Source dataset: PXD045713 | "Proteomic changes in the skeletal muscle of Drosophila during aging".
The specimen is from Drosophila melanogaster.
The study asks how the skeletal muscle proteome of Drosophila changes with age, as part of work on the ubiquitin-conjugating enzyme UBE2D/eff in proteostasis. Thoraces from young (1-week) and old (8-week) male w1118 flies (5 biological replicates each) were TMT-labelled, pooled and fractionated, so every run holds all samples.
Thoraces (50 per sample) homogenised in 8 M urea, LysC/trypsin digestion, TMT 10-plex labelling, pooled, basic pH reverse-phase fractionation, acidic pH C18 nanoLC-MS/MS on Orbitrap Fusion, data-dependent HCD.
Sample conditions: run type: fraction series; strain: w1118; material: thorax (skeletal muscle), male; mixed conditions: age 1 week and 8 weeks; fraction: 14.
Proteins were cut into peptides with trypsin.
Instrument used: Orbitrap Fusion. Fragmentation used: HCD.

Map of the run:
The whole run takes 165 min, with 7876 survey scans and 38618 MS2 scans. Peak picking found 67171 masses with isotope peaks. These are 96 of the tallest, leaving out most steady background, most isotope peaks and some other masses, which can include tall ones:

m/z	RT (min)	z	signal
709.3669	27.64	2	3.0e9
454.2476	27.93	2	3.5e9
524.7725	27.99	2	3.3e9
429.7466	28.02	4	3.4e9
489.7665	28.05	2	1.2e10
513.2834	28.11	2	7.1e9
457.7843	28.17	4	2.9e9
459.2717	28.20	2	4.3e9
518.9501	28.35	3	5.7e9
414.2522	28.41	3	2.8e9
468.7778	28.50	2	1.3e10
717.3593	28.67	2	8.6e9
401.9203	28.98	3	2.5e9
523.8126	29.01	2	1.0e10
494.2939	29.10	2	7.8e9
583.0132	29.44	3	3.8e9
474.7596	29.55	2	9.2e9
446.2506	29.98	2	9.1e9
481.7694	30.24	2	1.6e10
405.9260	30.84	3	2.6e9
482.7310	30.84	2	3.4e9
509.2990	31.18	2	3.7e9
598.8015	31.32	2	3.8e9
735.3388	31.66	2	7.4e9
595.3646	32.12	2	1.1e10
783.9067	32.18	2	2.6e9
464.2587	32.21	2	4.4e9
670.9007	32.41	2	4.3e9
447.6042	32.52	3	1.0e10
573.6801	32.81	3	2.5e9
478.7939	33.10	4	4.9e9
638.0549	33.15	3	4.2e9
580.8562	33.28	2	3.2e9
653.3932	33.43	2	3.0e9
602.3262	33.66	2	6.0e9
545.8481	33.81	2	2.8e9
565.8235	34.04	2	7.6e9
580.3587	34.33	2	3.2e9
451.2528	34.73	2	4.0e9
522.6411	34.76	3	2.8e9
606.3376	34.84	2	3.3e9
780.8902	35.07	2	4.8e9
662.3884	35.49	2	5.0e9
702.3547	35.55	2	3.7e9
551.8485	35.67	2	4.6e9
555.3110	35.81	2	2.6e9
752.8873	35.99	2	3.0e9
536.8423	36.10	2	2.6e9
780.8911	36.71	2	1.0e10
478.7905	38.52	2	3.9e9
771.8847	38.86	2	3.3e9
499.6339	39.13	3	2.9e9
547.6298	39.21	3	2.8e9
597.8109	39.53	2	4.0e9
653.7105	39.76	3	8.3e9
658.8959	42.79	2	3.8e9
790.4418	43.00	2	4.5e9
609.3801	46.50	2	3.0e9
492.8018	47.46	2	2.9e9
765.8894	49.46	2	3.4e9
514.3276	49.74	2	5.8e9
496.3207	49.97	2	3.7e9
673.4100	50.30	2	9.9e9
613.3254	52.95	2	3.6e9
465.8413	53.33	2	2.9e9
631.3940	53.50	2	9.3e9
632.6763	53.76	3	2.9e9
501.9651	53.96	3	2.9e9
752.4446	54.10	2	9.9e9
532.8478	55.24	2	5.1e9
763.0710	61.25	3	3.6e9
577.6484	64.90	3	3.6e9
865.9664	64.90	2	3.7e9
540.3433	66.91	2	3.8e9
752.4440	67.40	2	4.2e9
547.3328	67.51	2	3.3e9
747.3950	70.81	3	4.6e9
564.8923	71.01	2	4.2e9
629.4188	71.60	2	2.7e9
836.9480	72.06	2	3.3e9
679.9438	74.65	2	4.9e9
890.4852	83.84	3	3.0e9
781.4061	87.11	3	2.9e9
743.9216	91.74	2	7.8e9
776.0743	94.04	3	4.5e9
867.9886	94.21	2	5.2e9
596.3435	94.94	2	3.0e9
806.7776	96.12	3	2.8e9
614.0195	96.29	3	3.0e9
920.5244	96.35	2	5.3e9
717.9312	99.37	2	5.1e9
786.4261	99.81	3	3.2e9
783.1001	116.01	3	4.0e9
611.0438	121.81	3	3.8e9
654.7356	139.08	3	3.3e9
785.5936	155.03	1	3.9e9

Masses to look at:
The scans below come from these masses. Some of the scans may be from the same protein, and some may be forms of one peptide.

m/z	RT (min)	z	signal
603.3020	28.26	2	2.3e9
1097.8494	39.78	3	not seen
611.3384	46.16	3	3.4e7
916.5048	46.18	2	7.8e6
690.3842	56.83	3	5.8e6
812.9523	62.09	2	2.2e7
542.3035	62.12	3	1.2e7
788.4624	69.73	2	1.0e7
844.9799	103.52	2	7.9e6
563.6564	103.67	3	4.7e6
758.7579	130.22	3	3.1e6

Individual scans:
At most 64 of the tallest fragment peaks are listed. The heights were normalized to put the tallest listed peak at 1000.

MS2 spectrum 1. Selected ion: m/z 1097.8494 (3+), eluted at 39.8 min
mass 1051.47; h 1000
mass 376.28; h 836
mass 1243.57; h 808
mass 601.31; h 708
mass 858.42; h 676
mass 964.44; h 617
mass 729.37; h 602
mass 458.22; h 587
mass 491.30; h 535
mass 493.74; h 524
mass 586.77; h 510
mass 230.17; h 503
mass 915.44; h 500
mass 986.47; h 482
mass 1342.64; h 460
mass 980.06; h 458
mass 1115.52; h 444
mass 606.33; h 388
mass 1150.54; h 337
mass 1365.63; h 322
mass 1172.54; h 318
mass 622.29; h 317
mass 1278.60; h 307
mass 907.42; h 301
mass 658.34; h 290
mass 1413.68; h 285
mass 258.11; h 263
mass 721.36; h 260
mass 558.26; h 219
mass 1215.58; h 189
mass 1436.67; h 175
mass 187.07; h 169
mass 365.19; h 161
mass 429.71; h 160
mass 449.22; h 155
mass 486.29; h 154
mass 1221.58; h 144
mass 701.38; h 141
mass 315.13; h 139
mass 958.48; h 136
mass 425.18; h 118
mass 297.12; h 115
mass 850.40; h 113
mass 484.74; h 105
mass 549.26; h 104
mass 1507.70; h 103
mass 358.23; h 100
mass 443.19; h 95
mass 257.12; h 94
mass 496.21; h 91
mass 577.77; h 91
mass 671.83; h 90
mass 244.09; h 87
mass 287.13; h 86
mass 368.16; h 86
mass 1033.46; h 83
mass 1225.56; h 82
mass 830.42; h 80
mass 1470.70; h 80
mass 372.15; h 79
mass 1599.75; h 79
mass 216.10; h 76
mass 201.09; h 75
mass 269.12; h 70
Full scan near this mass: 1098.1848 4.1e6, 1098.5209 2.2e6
Best match: [TMT6plex]-GAGADGAEGAEGAVAGEGGAAASGAVSGGEDDDK[TMT6plex] (confident)
Source protein: Synapse-associated protein of 47 kDa (Sap47, Q960T2)
Assigned peaks: y8 at 1051.47; y1 at 376.28; b13 at 1243.57; b5 at 601.31; b8 at 858.42; y7 at 964.44; b7 at 729.37; y2 at 491.30; intact tag at 230.17; b9 at 915.44; b10 at 986.47; b14 at 1342.64; b11 at 1115.52; y3 at 606.33; y9 at 1150.54; y12 at 1365.63; b12 at 1172.54; y11 at 1278.60; y6 at 907.42; b6 at 658.34; b15 at 1413.68; int. GAE at 258.11; y4 at 721.36; a13 at 1215.58; y13 at 1436.67; int. AD at 187.07; b4 at 486.29; y10 at 1221.58; a7 at 701.38; int. AGAD at 315.13; a10 at 958.48; y5 at 850.40; y14 at 1507.70; b2 at 358.23; int. GGAA at 257.12; int. GAD at 244.09; int. AASG at 287.13; y8-H2O at 1033.46; b13-H2O at 1225.56; a8 at 830.42; b16 at 1470.70; b17 at 1599.75; int. ASG at 216.10; int. AE at 201.09

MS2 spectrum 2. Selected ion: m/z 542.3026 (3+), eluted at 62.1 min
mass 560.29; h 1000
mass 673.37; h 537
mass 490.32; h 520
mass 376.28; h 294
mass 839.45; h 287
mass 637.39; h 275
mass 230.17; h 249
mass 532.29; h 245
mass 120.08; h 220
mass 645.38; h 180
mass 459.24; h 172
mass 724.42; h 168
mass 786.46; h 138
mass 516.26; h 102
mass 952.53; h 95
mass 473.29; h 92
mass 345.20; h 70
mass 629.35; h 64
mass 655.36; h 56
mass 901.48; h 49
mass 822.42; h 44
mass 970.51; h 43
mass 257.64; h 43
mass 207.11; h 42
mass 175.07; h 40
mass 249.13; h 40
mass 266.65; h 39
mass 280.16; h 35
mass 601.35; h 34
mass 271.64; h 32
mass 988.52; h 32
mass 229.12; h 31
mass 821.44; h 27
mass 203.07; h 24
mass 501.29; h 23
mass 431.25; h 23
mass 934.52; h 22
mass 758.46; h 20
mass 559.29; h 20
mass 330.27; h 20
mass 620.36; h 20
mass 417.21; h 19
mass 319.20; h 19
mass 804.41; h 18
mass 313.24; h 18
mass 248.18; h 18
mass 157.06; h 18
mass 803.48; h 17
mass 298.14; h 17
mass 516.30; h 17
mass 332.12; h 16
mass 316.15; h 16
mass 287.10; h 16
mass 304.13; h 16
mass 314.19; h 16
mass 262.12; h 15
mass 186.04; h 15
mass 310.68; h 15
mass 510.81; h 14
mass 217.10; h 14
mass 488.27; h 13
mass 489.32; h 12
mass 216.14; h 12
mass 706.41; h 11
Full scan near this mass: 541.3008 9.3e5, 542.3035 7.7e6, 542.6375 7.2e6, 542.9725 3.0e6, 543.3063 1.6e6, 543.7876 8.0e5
Best match: [TMT6plex]-DNTILDSFNK[TMT6plex] (confident)
Source protein: Synapse-associated protein of 47 kDa (Sap47, Q960T2)
Assigned peaks: b3 at 560.29; b4 at 673.37; y2 at 490.32; y1 at 376.28; y5 at 839.45; y3 at 637.39; intact tag at 230.17; a3 at 532.29; immonium F at 120.08; a4 at 645.38; b2 at 459.24; y4 at 724.42; b5 at 786.46; y6 at 952.53; y2-NH3 at 473.29; b1 at 345.20; b4-H2O at 655.36; b6 at 901.48; y5-NH3 at 822.42; b7-H2O at 970.51; int. DS-CO at 175.07; b7 at 988.52; int. LD at 229.12; y5-H2O at 821.44; int. DS at 203.07; a2 at 431.25; y6-H2O at 934.52; a5 at 758.46; y3-NH3 at 620.36; y3++ at 319.20; int. LDS-H2O at 298.14; int. LDS at 316.15; int. FN at 262.12; y3-NH3++ at 310.68; y4-H2O at 706.41

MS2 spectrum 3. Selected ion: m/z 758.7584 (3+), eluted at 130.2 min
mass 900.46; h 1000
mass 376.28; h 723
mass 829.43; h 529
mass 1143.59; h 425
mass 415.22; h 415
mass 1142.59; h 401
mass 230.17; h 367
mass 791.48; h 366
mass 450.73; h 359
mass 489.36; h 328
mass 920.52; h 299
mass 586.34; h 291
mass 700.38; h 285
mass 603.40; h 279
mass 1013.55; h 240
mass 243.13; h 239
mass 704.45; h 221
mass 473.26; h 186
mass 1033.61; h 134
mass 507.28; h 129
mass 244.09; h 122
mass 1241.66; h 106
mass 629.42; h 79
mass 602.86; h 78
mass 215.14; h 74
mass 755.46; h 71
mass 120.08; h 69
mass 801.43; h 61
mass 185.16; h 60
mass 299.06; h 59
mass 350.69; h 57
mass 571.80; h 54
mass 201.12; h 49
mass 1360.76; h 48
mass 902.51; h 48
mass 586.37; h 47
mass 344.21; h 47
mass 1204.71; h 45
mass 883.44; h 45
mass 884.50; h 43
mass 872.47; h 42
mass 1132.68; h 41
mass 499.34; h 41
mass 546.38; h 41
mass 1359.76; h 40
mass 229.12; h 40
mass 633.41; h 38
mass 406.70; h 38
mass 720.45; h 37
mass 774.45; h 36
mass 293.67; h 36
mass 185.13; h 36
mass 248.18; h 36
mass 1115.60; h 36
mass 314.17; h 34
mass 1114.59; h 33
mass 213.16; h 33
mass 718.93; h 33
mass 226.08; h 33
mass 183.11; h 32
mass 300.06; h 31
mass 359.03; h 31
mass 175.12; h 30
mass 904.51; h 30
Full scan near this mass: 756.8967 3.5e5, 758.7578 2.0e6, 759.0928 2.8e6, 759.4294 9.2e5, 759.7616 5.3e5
Best match: [TMT6plex]-NEINEALEVIESTNLK[TMT6plex] (confident)
Source protein: Transcription-associated protein 1 (Nipped-A, Q8I8U7)
Assigned peaks: b6 at 900.46; y1 at 376.28; b5 at 829.43; b8 M+1 at 1143.59; b8 at 1142.59; intact tag at 230.17; y5 at 791.48; y2 at 489.36; y6 at 920.52; b3 at 586.34; b4 at 700.38; y3 at 603.40; b7 at 1013.55; int. EI at 243.13; y4 at 704.45; b2 at 473.26; y7 at 1033.61; int. NE at 244.09; b9 at 1241.66; int. EI-CO at 215.14; a5 at 801.43; int. VI-CO at 185.16; int. EV-CO at 201.12; y6-H2O at 902.51; y3-NH3 at 586.37; b1 at 344.21; b6-NH3 at 883.44; a6 at 872.47; y8 at 1132.68; int. EV at 229.12; y5-NH3 at 774.45; int. AL at 185.13; a8 M+1 at 1115.60; int. EAL at 314.17; a8 at 1114.59; int. VI at 213.16; int. NE-H2O at 226.08

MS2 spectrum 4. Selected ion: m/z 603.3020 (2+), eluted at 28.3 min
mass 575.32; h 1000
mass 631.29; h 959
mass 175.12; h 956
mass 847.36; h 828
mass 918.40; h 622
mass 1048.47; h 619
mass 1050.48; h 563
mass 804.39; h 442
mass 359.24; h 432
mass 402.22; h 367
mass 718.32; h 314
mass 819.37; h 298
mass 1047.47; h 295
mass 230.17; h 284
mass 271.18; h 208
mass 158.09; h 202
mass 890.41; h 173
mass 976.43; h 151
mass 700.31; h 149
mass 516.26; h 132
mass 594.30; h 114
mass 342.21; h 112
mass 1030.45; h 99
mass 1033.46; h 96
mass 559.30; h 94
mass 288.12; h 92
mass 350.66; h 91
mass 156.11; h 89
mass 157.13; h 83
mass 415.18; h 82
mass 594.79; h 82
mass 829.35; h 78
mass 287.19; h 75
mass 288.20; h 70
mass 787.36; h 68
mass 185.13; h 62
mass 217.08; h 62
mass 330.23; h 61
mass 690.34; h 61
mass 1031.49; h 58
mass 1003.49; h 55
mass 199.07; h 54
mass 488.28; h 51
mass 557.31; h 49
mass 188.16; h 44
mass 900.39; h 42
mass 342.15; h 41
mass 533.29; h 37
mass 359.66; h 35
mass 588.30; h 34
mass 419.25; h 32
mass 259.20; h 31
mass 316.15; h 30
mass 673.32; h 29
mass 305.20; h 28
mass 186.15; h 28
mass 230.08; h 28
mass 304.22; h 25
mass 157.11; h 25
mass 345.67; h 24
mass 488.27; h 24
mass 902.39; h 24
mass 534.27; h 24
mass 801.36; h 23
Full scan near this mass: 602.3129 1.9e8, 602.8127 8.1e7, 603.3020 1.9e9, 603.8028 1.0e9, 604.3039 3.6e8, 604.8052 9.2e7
Best match: [TMT6plex]-GDNDSEALR (confident)
Source protein: MICOS complex subunit Mic60 (Mitofilin, P91928)
Assigned peaks: y5 at 575.32; b4 at 631.29; y1 at 175.12; b6 at 847.36; b7 at 918.40; y7 at 804.39; y3 at 359.24; b2 at 402.22; b5 at 718.32; a6 at 819.37; intact tag at 230.17; y2-NH3 at 271.18; y1-NH3 at 158.09; a7 at 890.41; b5-H2O at 700.31; b3 at 516.26; prec-H2O++ at 594.30; y3-NH3 at 342.21; int. SEA at 288.12; int. AL-CO at 157.13; prec-NH3++ at 594.79; b6-H2O at 829.35; b1 at 287.19; y2 at 288.20; y7-NH3 at 787.36; int. AL at 185.13; int. SE at 217.08; y6 at 690.34; b8 at 1031.49; a8 at 1003.49; int. SE-H2O at 199.07; y4 at 488.28; y5-H2O at 557.31; b7-H2O at 900.39; a1 at 259.20; y6-NH3 at 673.32; int. DN at 230.08; y1-H2O at 157.11; a3 at 488.27; y8-NH3 at 902.39

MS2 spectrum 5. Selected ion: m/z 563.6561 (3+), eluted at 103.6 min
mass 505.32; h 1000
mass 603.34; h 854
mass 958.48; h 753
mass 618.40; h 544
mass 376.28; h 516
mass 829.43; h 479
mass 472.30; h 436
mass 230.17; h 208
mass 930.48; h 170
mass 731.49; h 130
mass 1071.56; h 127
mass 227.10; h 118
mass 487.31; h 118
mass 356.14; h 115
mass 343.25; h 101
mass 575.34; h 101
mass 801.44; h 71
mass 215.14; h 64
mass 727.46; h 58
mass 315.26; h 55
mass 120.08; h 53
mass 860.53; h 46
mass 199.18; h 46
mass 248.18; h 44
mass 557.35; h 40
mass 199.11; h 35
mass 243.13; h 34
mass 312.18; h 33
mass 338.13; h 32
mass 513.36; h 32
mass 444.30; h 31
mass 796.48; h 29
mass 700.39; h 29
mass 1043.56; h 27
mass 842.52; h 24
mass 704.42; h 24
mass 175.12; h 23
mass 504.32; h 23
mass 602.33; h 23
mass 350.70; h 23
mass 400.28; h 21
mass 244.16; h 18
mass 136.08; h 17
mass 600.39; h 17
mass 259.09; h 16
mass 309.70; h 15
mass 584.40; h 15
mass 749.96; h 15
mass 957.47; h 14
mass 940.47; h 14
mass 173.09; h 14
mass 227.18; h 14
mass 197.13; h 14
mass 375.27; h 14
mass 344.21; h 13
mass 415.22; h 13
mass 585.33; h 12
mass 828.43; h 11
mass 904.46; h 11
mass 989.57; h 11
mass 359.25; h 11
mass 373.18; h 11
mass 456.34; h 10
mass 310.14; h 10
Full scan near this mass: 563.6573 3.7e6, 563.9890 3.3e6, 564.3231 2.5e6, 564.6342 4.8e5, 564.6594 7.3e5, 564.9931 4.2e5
Best match: [TMT6plex]-IEMPEELLEK[TMT6plex] (confident)
Source protein: Trehalose 6-phosphate phosphatase (Tppl, Q9VM18)
Assigned peaks: y2 at 505.32; b3 at 603.34; b6 at 958.48; y3 at 618.40; y1 at 376.28; b5 at 829.43; b2 at 472.30; intact tag at 230.17; a6 at 930.48; y4 at 731.49; b7 at 1071.56; int. PE at 227.10; y2-H2O at 487.31; int. PEE at 356.14; b1 at 343.25; a3 at 575.34; a5 at 801.44; int. EL-CO at 215.14; a1 at 315.26; y5 at 860.53; int. LL-CO at 199.18; int. PE-CO at 199.11; int. EL at 243.13; int. PEE-H2O at 338.13; a2 at 444.30; b4 at 700.39; a7 at 1043.56; y5-H2O at 842.52; y2-H2O++ at 244.16; y3-H2O at 600.39; int. EE at 259.09; y3++ at 309.70; b6-H2O at 940.47; int. LL at 227.18; b3-H2O at 585.33; y6 at 989.57; y1-NH3 at 359.25

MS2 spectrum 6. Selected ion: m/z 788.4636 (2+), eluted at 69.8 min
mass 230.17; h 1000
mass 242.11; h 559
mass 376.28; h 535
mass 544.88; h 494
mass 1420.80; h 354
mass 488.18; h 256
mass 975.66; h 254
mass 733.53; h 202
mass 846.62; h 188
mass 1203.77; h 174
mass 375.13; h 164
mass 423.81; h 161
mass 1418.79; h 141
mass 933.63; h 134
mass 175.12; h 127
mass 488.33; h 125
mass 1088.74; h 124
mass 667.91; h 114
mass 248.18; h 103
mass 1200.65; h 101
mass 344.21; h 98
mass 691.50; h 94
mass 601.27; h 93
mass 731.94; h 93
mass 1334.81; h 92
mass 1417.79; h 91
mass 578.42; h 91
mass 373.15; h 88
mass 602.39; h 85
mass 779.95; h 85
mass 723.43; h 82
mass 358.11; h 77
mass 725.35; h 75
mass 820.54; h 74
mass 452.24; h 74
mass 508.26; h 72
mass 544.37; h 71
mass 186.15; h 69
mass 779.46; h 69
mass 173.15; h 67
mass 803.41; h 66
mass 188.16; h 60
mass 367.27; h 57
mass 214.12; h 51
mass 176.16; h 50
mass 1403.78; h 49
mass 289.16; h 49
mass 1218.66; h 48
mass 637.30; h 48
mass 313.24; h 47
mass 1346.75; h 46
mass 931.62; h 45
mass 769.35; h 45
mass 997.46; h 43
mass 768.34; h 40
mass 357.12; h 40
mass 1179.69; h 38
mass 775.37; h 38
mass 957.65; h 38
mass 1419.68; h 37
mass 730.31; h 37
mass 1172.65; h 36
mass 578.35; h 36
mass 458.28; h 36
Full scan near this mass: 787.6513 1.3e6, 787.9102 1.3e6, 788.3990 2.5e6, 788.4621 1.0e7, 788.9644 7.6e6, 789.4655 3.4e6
Best match: [Acetyl]-AQMDIELK[TMT6plex]K[TMT6plex] (confident)
Source protein: GEO07746p1 (Pfdn1, Q9VMH8)
Assigned peaks: intact tag at 230.17; b2 at 242.11; y1 at 376.28; y5++ at 544.88; b4 at 488.18; y4 at 975.66; y2 at 733.53; y3 at 846.62; y6 at 1203.77; int. QMD at 375.13; y4++ at 488.33; y5 at 1088.74; y7++ at 667.91; b8 at 1200.65; b5 at 601.27; y8++ at 731.94; y7 at 1334.81; b3 at 373.15; y6++ at 602.39; prec-NH3++ at 779.95; y8-NH3++ at 723.43; prec-H2O++ at 779.46; a2 at 214.12; y4-H2O at 957.65; b6 at 730.31; a8 at 1172.65

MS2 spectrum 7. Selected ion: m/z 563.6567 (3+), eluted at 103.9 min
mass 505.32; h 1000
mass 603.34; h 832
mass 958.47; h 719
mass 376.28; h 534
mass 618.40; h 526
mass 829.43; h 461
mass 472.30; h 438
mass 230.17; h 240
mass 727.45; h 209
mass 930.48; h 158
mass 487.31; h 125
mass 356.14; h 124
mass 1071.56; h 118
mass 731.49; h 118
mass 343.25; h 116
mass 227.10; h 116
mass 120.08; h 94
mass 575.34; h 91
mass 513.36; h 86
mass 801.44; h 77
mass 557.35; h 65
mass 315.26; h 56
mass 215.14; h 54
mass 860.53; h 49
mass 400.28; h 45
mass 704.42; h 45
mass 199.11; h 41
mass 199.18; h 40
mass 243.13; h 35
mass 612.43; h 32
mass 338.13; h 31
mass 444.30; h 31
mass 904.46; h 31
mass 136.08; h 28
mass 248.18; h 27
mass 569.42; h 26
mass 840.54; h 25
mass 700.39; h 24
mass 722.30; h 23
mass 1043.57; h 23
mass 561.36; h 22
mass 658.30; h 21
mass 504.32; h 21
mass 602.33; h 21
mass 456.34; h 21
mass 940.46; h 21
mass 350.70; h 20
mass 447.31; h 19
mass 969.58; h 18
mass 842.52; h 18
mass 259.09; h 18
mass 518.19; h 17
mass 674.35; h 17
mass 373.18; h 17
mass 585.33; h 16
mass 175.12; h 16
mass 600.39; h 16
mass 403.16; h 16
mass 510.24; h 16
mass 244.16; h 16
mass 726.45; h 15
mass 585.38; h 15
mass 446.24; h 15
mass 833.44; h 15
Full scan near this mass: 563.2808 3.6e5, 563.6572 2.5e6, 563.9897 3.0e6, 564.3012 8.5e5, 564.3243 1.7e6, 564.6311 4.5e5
Same precursor as scan 5 and at about the same time. Recurring here: that scan's b5, b6, b7, y1, y2, y3, y4 and y5.
Best match: [TMT6plex]-IEMPEELLEK[TMT6plex] (confident)
Source protein: Trehalose 6-phosphate phosphatase (Tppl, Q9VM18)
Assigned peaks: y2 at 505.32; b3 at 603.34; b6 at 958.47; y1 at 376.28; y3 at 618.40; b5 at 829.43; b2 at 472.30; intact tag at 230.17; a6 at 930.48; y2-H2O at 487.31; int. PEE at 356.14; b7 at 1071.56; y4 at 731.49; b1 at 343.25; int. PE at 227.10; a3 at 575.34; a5 at 801.44; a1 at 315.26; int. EL-CO at 215.14; y5 at 860.53; int. PE-CO at 199.11; int. EL at 243.13; int. PEE-H2O at 338.13; a2 at 444.30; b4 at 700.39; a7 at 1043.57; b6-H2O at 940.46; y5-H2O at 842.52; int. EE at 259.09; b3-H2O at 585.33; y3-H2O at 600.39; y2-H2O++ at 244.16

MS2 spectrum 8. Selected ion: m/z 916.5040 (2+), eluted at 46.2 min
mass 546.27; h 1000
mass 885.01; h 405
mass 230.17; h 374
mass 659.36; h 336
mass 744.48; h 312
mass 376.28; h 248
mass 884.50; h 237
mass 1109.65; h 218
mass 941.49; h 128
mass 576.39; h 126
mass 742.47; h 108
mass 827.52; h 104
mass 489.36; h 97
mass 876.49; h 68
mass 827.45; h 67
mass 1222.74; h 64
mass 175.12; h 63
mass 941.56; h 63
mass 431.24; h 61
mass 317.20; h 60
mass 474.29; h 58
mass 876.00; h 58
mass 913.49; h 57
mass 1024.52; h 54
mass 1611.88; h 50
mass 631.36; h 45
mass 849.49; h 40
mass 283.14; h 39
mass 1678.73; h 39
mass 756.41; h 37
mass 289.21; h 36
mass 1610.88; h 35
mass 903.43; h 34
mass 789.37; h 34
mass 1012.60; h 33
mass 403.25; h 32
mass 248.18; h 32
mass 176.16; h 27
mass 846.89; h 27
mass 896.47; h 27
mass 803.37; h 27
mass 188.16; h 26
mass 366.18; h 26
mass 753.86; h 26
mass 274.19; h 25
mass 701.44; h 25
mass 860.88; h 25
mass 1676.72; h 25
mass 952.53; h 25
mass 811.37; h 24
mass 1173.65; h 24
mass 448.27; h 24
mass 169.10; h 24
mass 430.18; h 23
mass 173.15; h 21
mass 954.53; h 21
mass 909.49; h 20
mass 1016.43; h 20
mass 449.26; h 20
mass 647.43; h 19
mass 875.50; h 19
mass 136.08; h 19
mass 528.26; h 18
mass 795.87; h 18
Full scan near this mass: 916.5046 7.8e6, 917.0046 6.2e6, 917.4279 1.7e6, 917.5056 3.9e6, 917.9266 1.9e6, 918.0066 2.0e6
Best match: [TMT6plex]-SNDLPANM[Oxidation]PASLK[TMT6plex] (confident)
Source protein: Sodium/potassium-transporting ATPase subunit beta-2 (nrv2, Q24048)
Assigned peaks: b3 at 546.27; prec-CH4SO++ M+1 at 885.01; intact tag at 230.17; b4 at 659.36; y5 at 744.48; y1 at 376.28; prec-CH4SO++ at 884.50; y9-CH4SO at 1109.65; b7 at 941.49; y3 at 576.39; y6-CH4SO at 827.52; y2 at 489.36; b6 at 827.45; y10-CH4SO at 1222.74; y7-CH4SO at 941.56; b2 at 431.24; b1 at 317.20; a7 at 913.49; b8-CH4SO at 1024.52; a4 at 631.36; int. PAN at 283.14; b5 at 756.41; a1 at 289.21; y8-CH4SO at 1012.60; a2 at 403.25; y9 at 1173.65; int. PA at 169.10; int. PANM[Oxidation] at 430.18; y4 at 647.43; b3-H2O at 528.26

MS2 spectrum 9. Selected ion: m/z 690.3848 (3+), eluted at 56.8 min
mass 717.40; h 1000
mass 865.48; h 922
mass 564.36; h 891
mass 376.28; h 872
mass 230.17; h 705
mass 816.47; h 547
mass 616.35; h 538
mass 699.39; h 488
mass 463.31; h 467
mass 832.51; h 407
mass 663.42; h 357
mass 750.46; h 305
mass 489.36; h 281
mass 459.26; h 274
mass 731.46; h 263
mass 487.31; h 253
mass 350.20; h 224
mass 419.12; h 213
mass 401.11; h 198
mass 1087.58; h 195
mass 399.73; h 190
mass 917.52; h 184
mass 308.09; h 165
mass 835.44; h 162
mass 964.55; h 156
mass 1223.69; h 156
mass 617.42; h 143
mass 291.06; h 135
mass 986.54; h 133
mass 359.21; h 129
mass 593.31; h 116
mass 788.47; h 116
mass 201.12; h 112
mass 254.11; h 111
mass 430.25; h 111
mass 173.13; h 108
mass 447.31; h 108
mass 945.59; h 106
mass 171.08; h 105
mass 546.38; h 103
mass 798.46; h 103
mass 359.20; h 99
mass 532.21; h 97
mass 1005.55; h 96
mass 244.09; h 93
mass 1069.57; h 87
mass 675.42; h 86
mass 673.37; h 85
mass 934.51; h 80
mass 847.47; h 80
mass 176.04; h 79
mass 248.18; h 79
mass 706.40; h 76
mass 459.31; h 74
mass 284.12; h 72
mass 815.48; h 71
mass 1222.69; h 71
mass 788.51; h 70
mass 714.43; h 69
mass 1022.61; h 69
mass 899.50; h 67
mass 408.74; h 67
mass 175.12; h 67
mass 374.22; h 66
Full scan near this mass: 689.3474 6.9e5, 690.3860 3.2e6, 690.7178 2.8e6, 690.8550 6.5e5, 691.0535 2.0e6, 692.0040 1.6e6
Best match: [TMT6plex]-SGIETVTSTVDSVTSK[TMT6plex] (confident)
Source protein: MICOS complex subunit Mic60 (Mitofilin, P91928)
Assigned peaks: b5 at 717.40; y6 at 865.48; y3 at 564.36; y1 at 376.28; intact tag at 230.17; b6 at 816.47; b4 at 616.35; b5-H2O at 699.39; y2 at 463.31; y4 at 663.42; y5 at 750.46; b3 at 487.31; b9-H2O at 1087.58; b7 at 917.52; y7 at 964.55; b8-H2O at 986.54; a6 at 788.47; int. TV at 201.12; int. TV-CO at 173.13; b6-H2O at 798.46; y6-H2O at 847.47; a3 at 459.31; b7-H2O at 899.50; b2 at 374.22

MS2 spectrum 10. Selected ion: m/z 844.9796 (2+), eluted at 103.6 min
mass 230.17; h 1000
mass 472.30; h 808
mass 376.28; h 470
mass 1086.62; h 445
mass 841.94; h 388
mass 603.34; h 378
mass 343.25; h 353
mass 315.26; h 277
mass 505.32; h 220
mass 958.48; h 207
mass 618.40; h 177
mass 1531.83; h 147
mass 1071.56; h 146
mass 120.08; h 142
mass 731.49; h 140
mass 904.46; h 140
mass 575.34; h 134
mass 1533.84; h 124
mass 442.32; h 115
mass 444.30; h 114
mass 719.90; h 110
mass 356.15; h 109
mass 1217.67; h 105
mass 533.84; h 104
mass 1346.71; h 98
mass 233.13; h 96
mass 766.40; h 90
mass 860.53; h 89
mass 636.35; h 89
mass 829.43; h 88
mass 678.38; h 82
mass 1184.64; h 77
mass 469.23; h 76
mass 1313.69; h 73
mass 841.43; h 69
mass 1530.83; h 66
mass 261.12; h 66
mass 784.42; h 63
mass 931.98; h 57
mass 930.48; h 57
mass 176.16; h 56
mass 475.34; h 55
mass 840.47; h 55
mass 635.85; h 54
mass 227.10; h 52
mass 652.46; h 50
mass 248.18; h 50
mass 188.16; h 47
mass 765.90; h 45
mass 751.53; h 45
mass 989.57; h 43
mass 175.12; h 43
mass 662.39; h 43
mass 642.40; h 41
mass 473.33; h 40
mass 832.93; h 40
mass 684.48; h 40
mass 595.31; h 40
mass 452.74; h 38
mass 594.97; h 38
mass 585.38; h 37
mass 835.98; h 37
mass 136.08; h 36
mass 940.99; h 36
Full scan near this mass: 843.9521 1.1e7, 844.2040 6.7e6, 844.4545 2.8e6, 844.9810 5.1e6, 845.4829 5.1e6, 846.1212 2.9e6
The same neutral mass as scan 5, at another charge and at about the same time. Shared peaks include that scan's b6, b7, y1, y2, y3, y4, y5 and y6.
Best match: [TMT6plex]-IEMPEELLEK[TMT6plex] (confident)
Source protein: Trehalose 6-phosphate phosphatase (Tppl, Q9VM18)
Assigned peaks: intact tag at 230.17; b2 at 472.30; y1 at 376.28; y7 at 1086.62; b3 at 603.34; b1 at 343.25; a1 at 315.26; y2 at 505.32; b6 at 958.48; y3 at 618.40; b7 at 1071.56; y4 at 731.49; a3 at 575.34; a2 at 444.30; int. PEE at 356.15; y8 at 1217.67; y9 at 1346.71; y5 at 860.53; b5 at 829.43; b8 at 1184.64; int. PEEL at 469.23; b9 at 1313.69; a6 at 930.48; int. PE at 227.10; y6 at 989.57; prec-H2O++ at 835.98

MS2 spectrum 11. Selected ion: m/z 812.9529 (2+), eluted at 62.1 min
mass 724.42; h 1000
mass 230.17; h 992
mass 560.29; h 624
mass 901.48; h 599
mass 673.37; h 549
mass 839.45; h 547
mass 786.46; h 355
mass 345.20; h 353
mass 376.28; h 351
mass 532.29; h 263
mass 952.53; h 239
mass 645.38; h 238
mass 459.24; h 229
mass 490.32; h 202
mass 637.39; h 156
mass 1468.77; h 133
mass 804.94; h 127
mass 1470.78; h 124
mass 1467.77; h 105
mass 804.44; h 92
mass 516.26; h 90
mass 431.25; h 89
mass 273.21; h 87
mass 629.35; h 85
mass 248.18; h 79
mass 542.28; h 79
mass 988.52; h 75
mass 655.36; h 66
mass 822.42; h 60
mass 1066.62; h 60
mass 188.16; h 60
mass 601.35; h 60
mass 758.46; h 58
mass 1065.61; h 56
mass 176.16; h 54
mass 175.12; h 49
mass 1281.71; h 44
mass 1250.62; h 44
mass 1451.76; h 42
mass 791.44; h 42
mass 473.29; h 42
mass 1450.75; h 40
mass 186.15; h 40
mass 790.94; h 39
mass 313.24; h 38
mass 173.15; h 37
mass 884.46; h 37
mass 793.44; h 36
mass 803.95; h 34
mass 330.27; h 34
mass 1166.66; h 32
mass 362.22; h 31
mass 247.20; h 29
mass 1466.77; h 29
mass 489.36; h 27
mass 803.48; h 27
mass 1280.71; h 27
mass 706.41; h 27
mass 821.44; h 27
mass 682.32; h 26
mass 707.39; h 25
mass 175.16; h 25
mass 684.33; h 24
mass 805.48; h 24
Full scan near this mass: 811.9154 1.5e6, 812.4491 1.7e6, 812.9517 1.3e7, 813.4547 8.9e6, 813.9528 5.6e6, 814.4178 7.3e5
Same neutral mass as scan 2, in a different charge state and at about the same time. The peaks in common include scan 2's b6, b7, y1, y2, y3, y4, y5 and y6.
Best match: [TMT6plex]-DNTILDSFNK[TMT6plex] (confident)
Source protein: Synapse-associated protein of 47 kDa (Sap47, Q960T2)
Assigned peaks: y4 at 724.42; intact tag at 230.17; b3 at 560.29; b6 at 901.48; b4 at 673.37; y5 at 839.45; b5 at 786.46; b1 at 345.20; y1 at 376.28; a3 at 532.29; y6 at 952.53; a4 at 645.38; b2 at 459.24; y2 at 490.32; y3 at 637.39; prec-NH3++ M+1 at 804.94; prec-NH3++ at 804.44; a2 at 431.25; b3-H2O at 542.28; b7 at 988.52; b4-H2O at 655.36; y5-NH3 at 822.42; y7 M+1 at 1066.62; a5 at 758.46; y7 at 1065.61; y2-NH3 at 473.29; b6-NH3 at 884.46; prec-H2O++ at 803.95; y8 at 1166.66; y9 at 1280.71; y4-H2O at 706.41; y5-H2O at 821.44; y4-NH3 at 707.39

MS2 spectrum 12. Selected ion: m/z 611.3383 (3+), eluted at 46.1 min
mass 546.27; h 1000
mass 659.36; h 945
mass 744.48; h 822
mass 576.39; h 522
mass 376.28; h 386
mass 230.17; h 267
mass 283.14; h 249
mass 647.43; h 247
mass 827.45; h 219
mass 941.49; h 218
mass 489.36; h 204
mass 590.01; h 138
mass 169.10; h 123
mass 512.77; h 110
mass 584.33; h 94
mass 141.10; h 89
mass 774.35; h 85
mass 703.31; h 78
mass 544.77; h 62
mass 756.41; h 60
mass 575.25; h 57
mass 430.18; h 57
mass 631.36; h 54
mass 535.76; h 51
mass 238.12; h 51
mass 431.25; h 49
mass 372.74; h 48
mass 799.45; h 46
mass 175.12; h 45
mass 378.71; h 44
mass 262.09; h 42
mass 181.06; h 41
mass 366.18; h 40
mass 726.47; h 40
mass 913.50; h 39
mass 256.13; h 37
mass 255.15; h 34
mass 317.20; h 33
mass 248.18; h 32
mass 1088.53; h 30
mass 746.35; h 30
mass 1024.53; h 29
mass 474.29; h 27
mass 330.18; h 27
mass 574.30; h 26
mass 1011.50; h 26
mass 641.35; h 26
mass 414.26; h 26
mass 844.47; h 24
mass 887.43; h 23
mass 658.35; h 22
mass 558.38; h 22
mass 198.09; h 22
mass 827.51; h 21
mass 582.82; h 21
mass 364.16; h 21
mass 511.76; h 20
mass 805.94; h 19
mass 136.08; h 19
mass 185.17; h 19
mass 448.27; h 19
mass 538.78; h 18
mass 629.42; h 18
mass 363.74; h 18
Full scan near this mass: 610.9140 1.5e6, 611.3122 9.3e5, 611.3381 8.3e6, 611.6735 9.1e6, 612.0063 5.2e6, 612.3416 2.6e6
The same neutral mass as scan 8, in a different charge state and at about the same time. Shared peaks include scan 8's b5, b6, b7, y1, y2, y3, y4 and y5.
Best match: [TMT6plex]-SNDLPANM[Oxidation]PASLK[TMT6plex] (confident)
Source protein: Sodium/potassium-transporting ATPase subunit beta-2 (nrv2, Q24048)
Assigned peaks: b3 at 546.27; b4 at 659.36; y5 at 744.48; y3 at 576.39; y1 at 376.28; intact tag at 230.17; int. PAN at 283.14; y4 at 647.43; b6 at 827.45; b7 at 941.49; y2 at 489.36; prec-CH4SO+++ at 590.01; int. PA at 169.10; int. PA-CO at 141.10; b5 at 756.41; int. PANM[Oxidation] at 430.18; a4 at 631.36; int. PAS-H2O at 238.12; b2 at 431.25; y5++ at 372.74; a6 at 799.45; int. NM[Oxidation] at 262.09; y5-H2O at 726.47; a7 at 913.50; int. PAS at 256.13; b1 at 317.20; b8 at 1088.53; b8-CH4SO at 1024.53; b4-H2O at 641.35; y3-H2O at 558.38; y4-H2O at 629.42; y5-H2O++ at 363.74

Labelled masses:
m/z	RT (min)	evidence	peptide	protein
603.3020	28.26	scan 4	[TMT6plex]-GDNDSEALR	Mitofilin
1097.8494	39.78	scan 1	[TMT6plex]-GAGADGAEGAEGAVAGEGGAAASGAVSGGEDDDK[TMT6plex]	Sap47
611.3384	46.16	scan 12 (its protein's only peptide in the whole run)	[TMT6plex]-SNDLPANM[Oxidation]PASLK[TMT6plex]	nrv2 (rests on one peptide)
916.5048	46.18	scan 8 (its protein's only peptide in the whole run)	[TMT6plex]-SNDLPANM[Oxidation]PASLK[TMT6plex]	nrv2 (rests on one peptide)
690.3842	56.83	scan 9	[TMT6plex]-SGIETVTSTVDSVTSK[TMT6plex]	Mitofilin
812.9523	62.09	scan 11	[TMT6plex]-DNTILDSFNK[TMT6plex]	Sap47
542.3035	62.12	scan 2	[TMT6plex]-DNTILDSFNK[TMT6plex]	Sap47
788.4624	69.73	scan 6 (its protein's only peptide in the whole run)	[Acetyl]-AQMDIELK[TMT6plex]K[TMT6plex]	Pfdn1 (rests on one peptide)
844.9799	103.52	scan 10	[TMT6plex]-IEMPEELLEK[TMT6plex]	Tppl
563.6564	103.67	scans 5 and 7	[TMT6plex]-IEMPEELLEK[TMT6plex]	Tppl
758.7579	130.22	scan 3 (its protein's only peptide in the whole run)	[TMT6plex]-NEINEALEVIESTNLK[TMT6plex]	Nipped-A (rests on one peptide)

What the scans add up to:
- Scans 1, 2 and 11: 2 peptides of Synapse-associated protein of 47 kDa (Sap47, Q960T2). These scans cover residues 133-166 and 236-245 of its 551 residues.
- Scans 4 and 9: 2 peptides of MICOS complex subunit Mic60 (Mitofilin, P91928). These scans cover residues 138-153 and 426-434 of its 739 residues.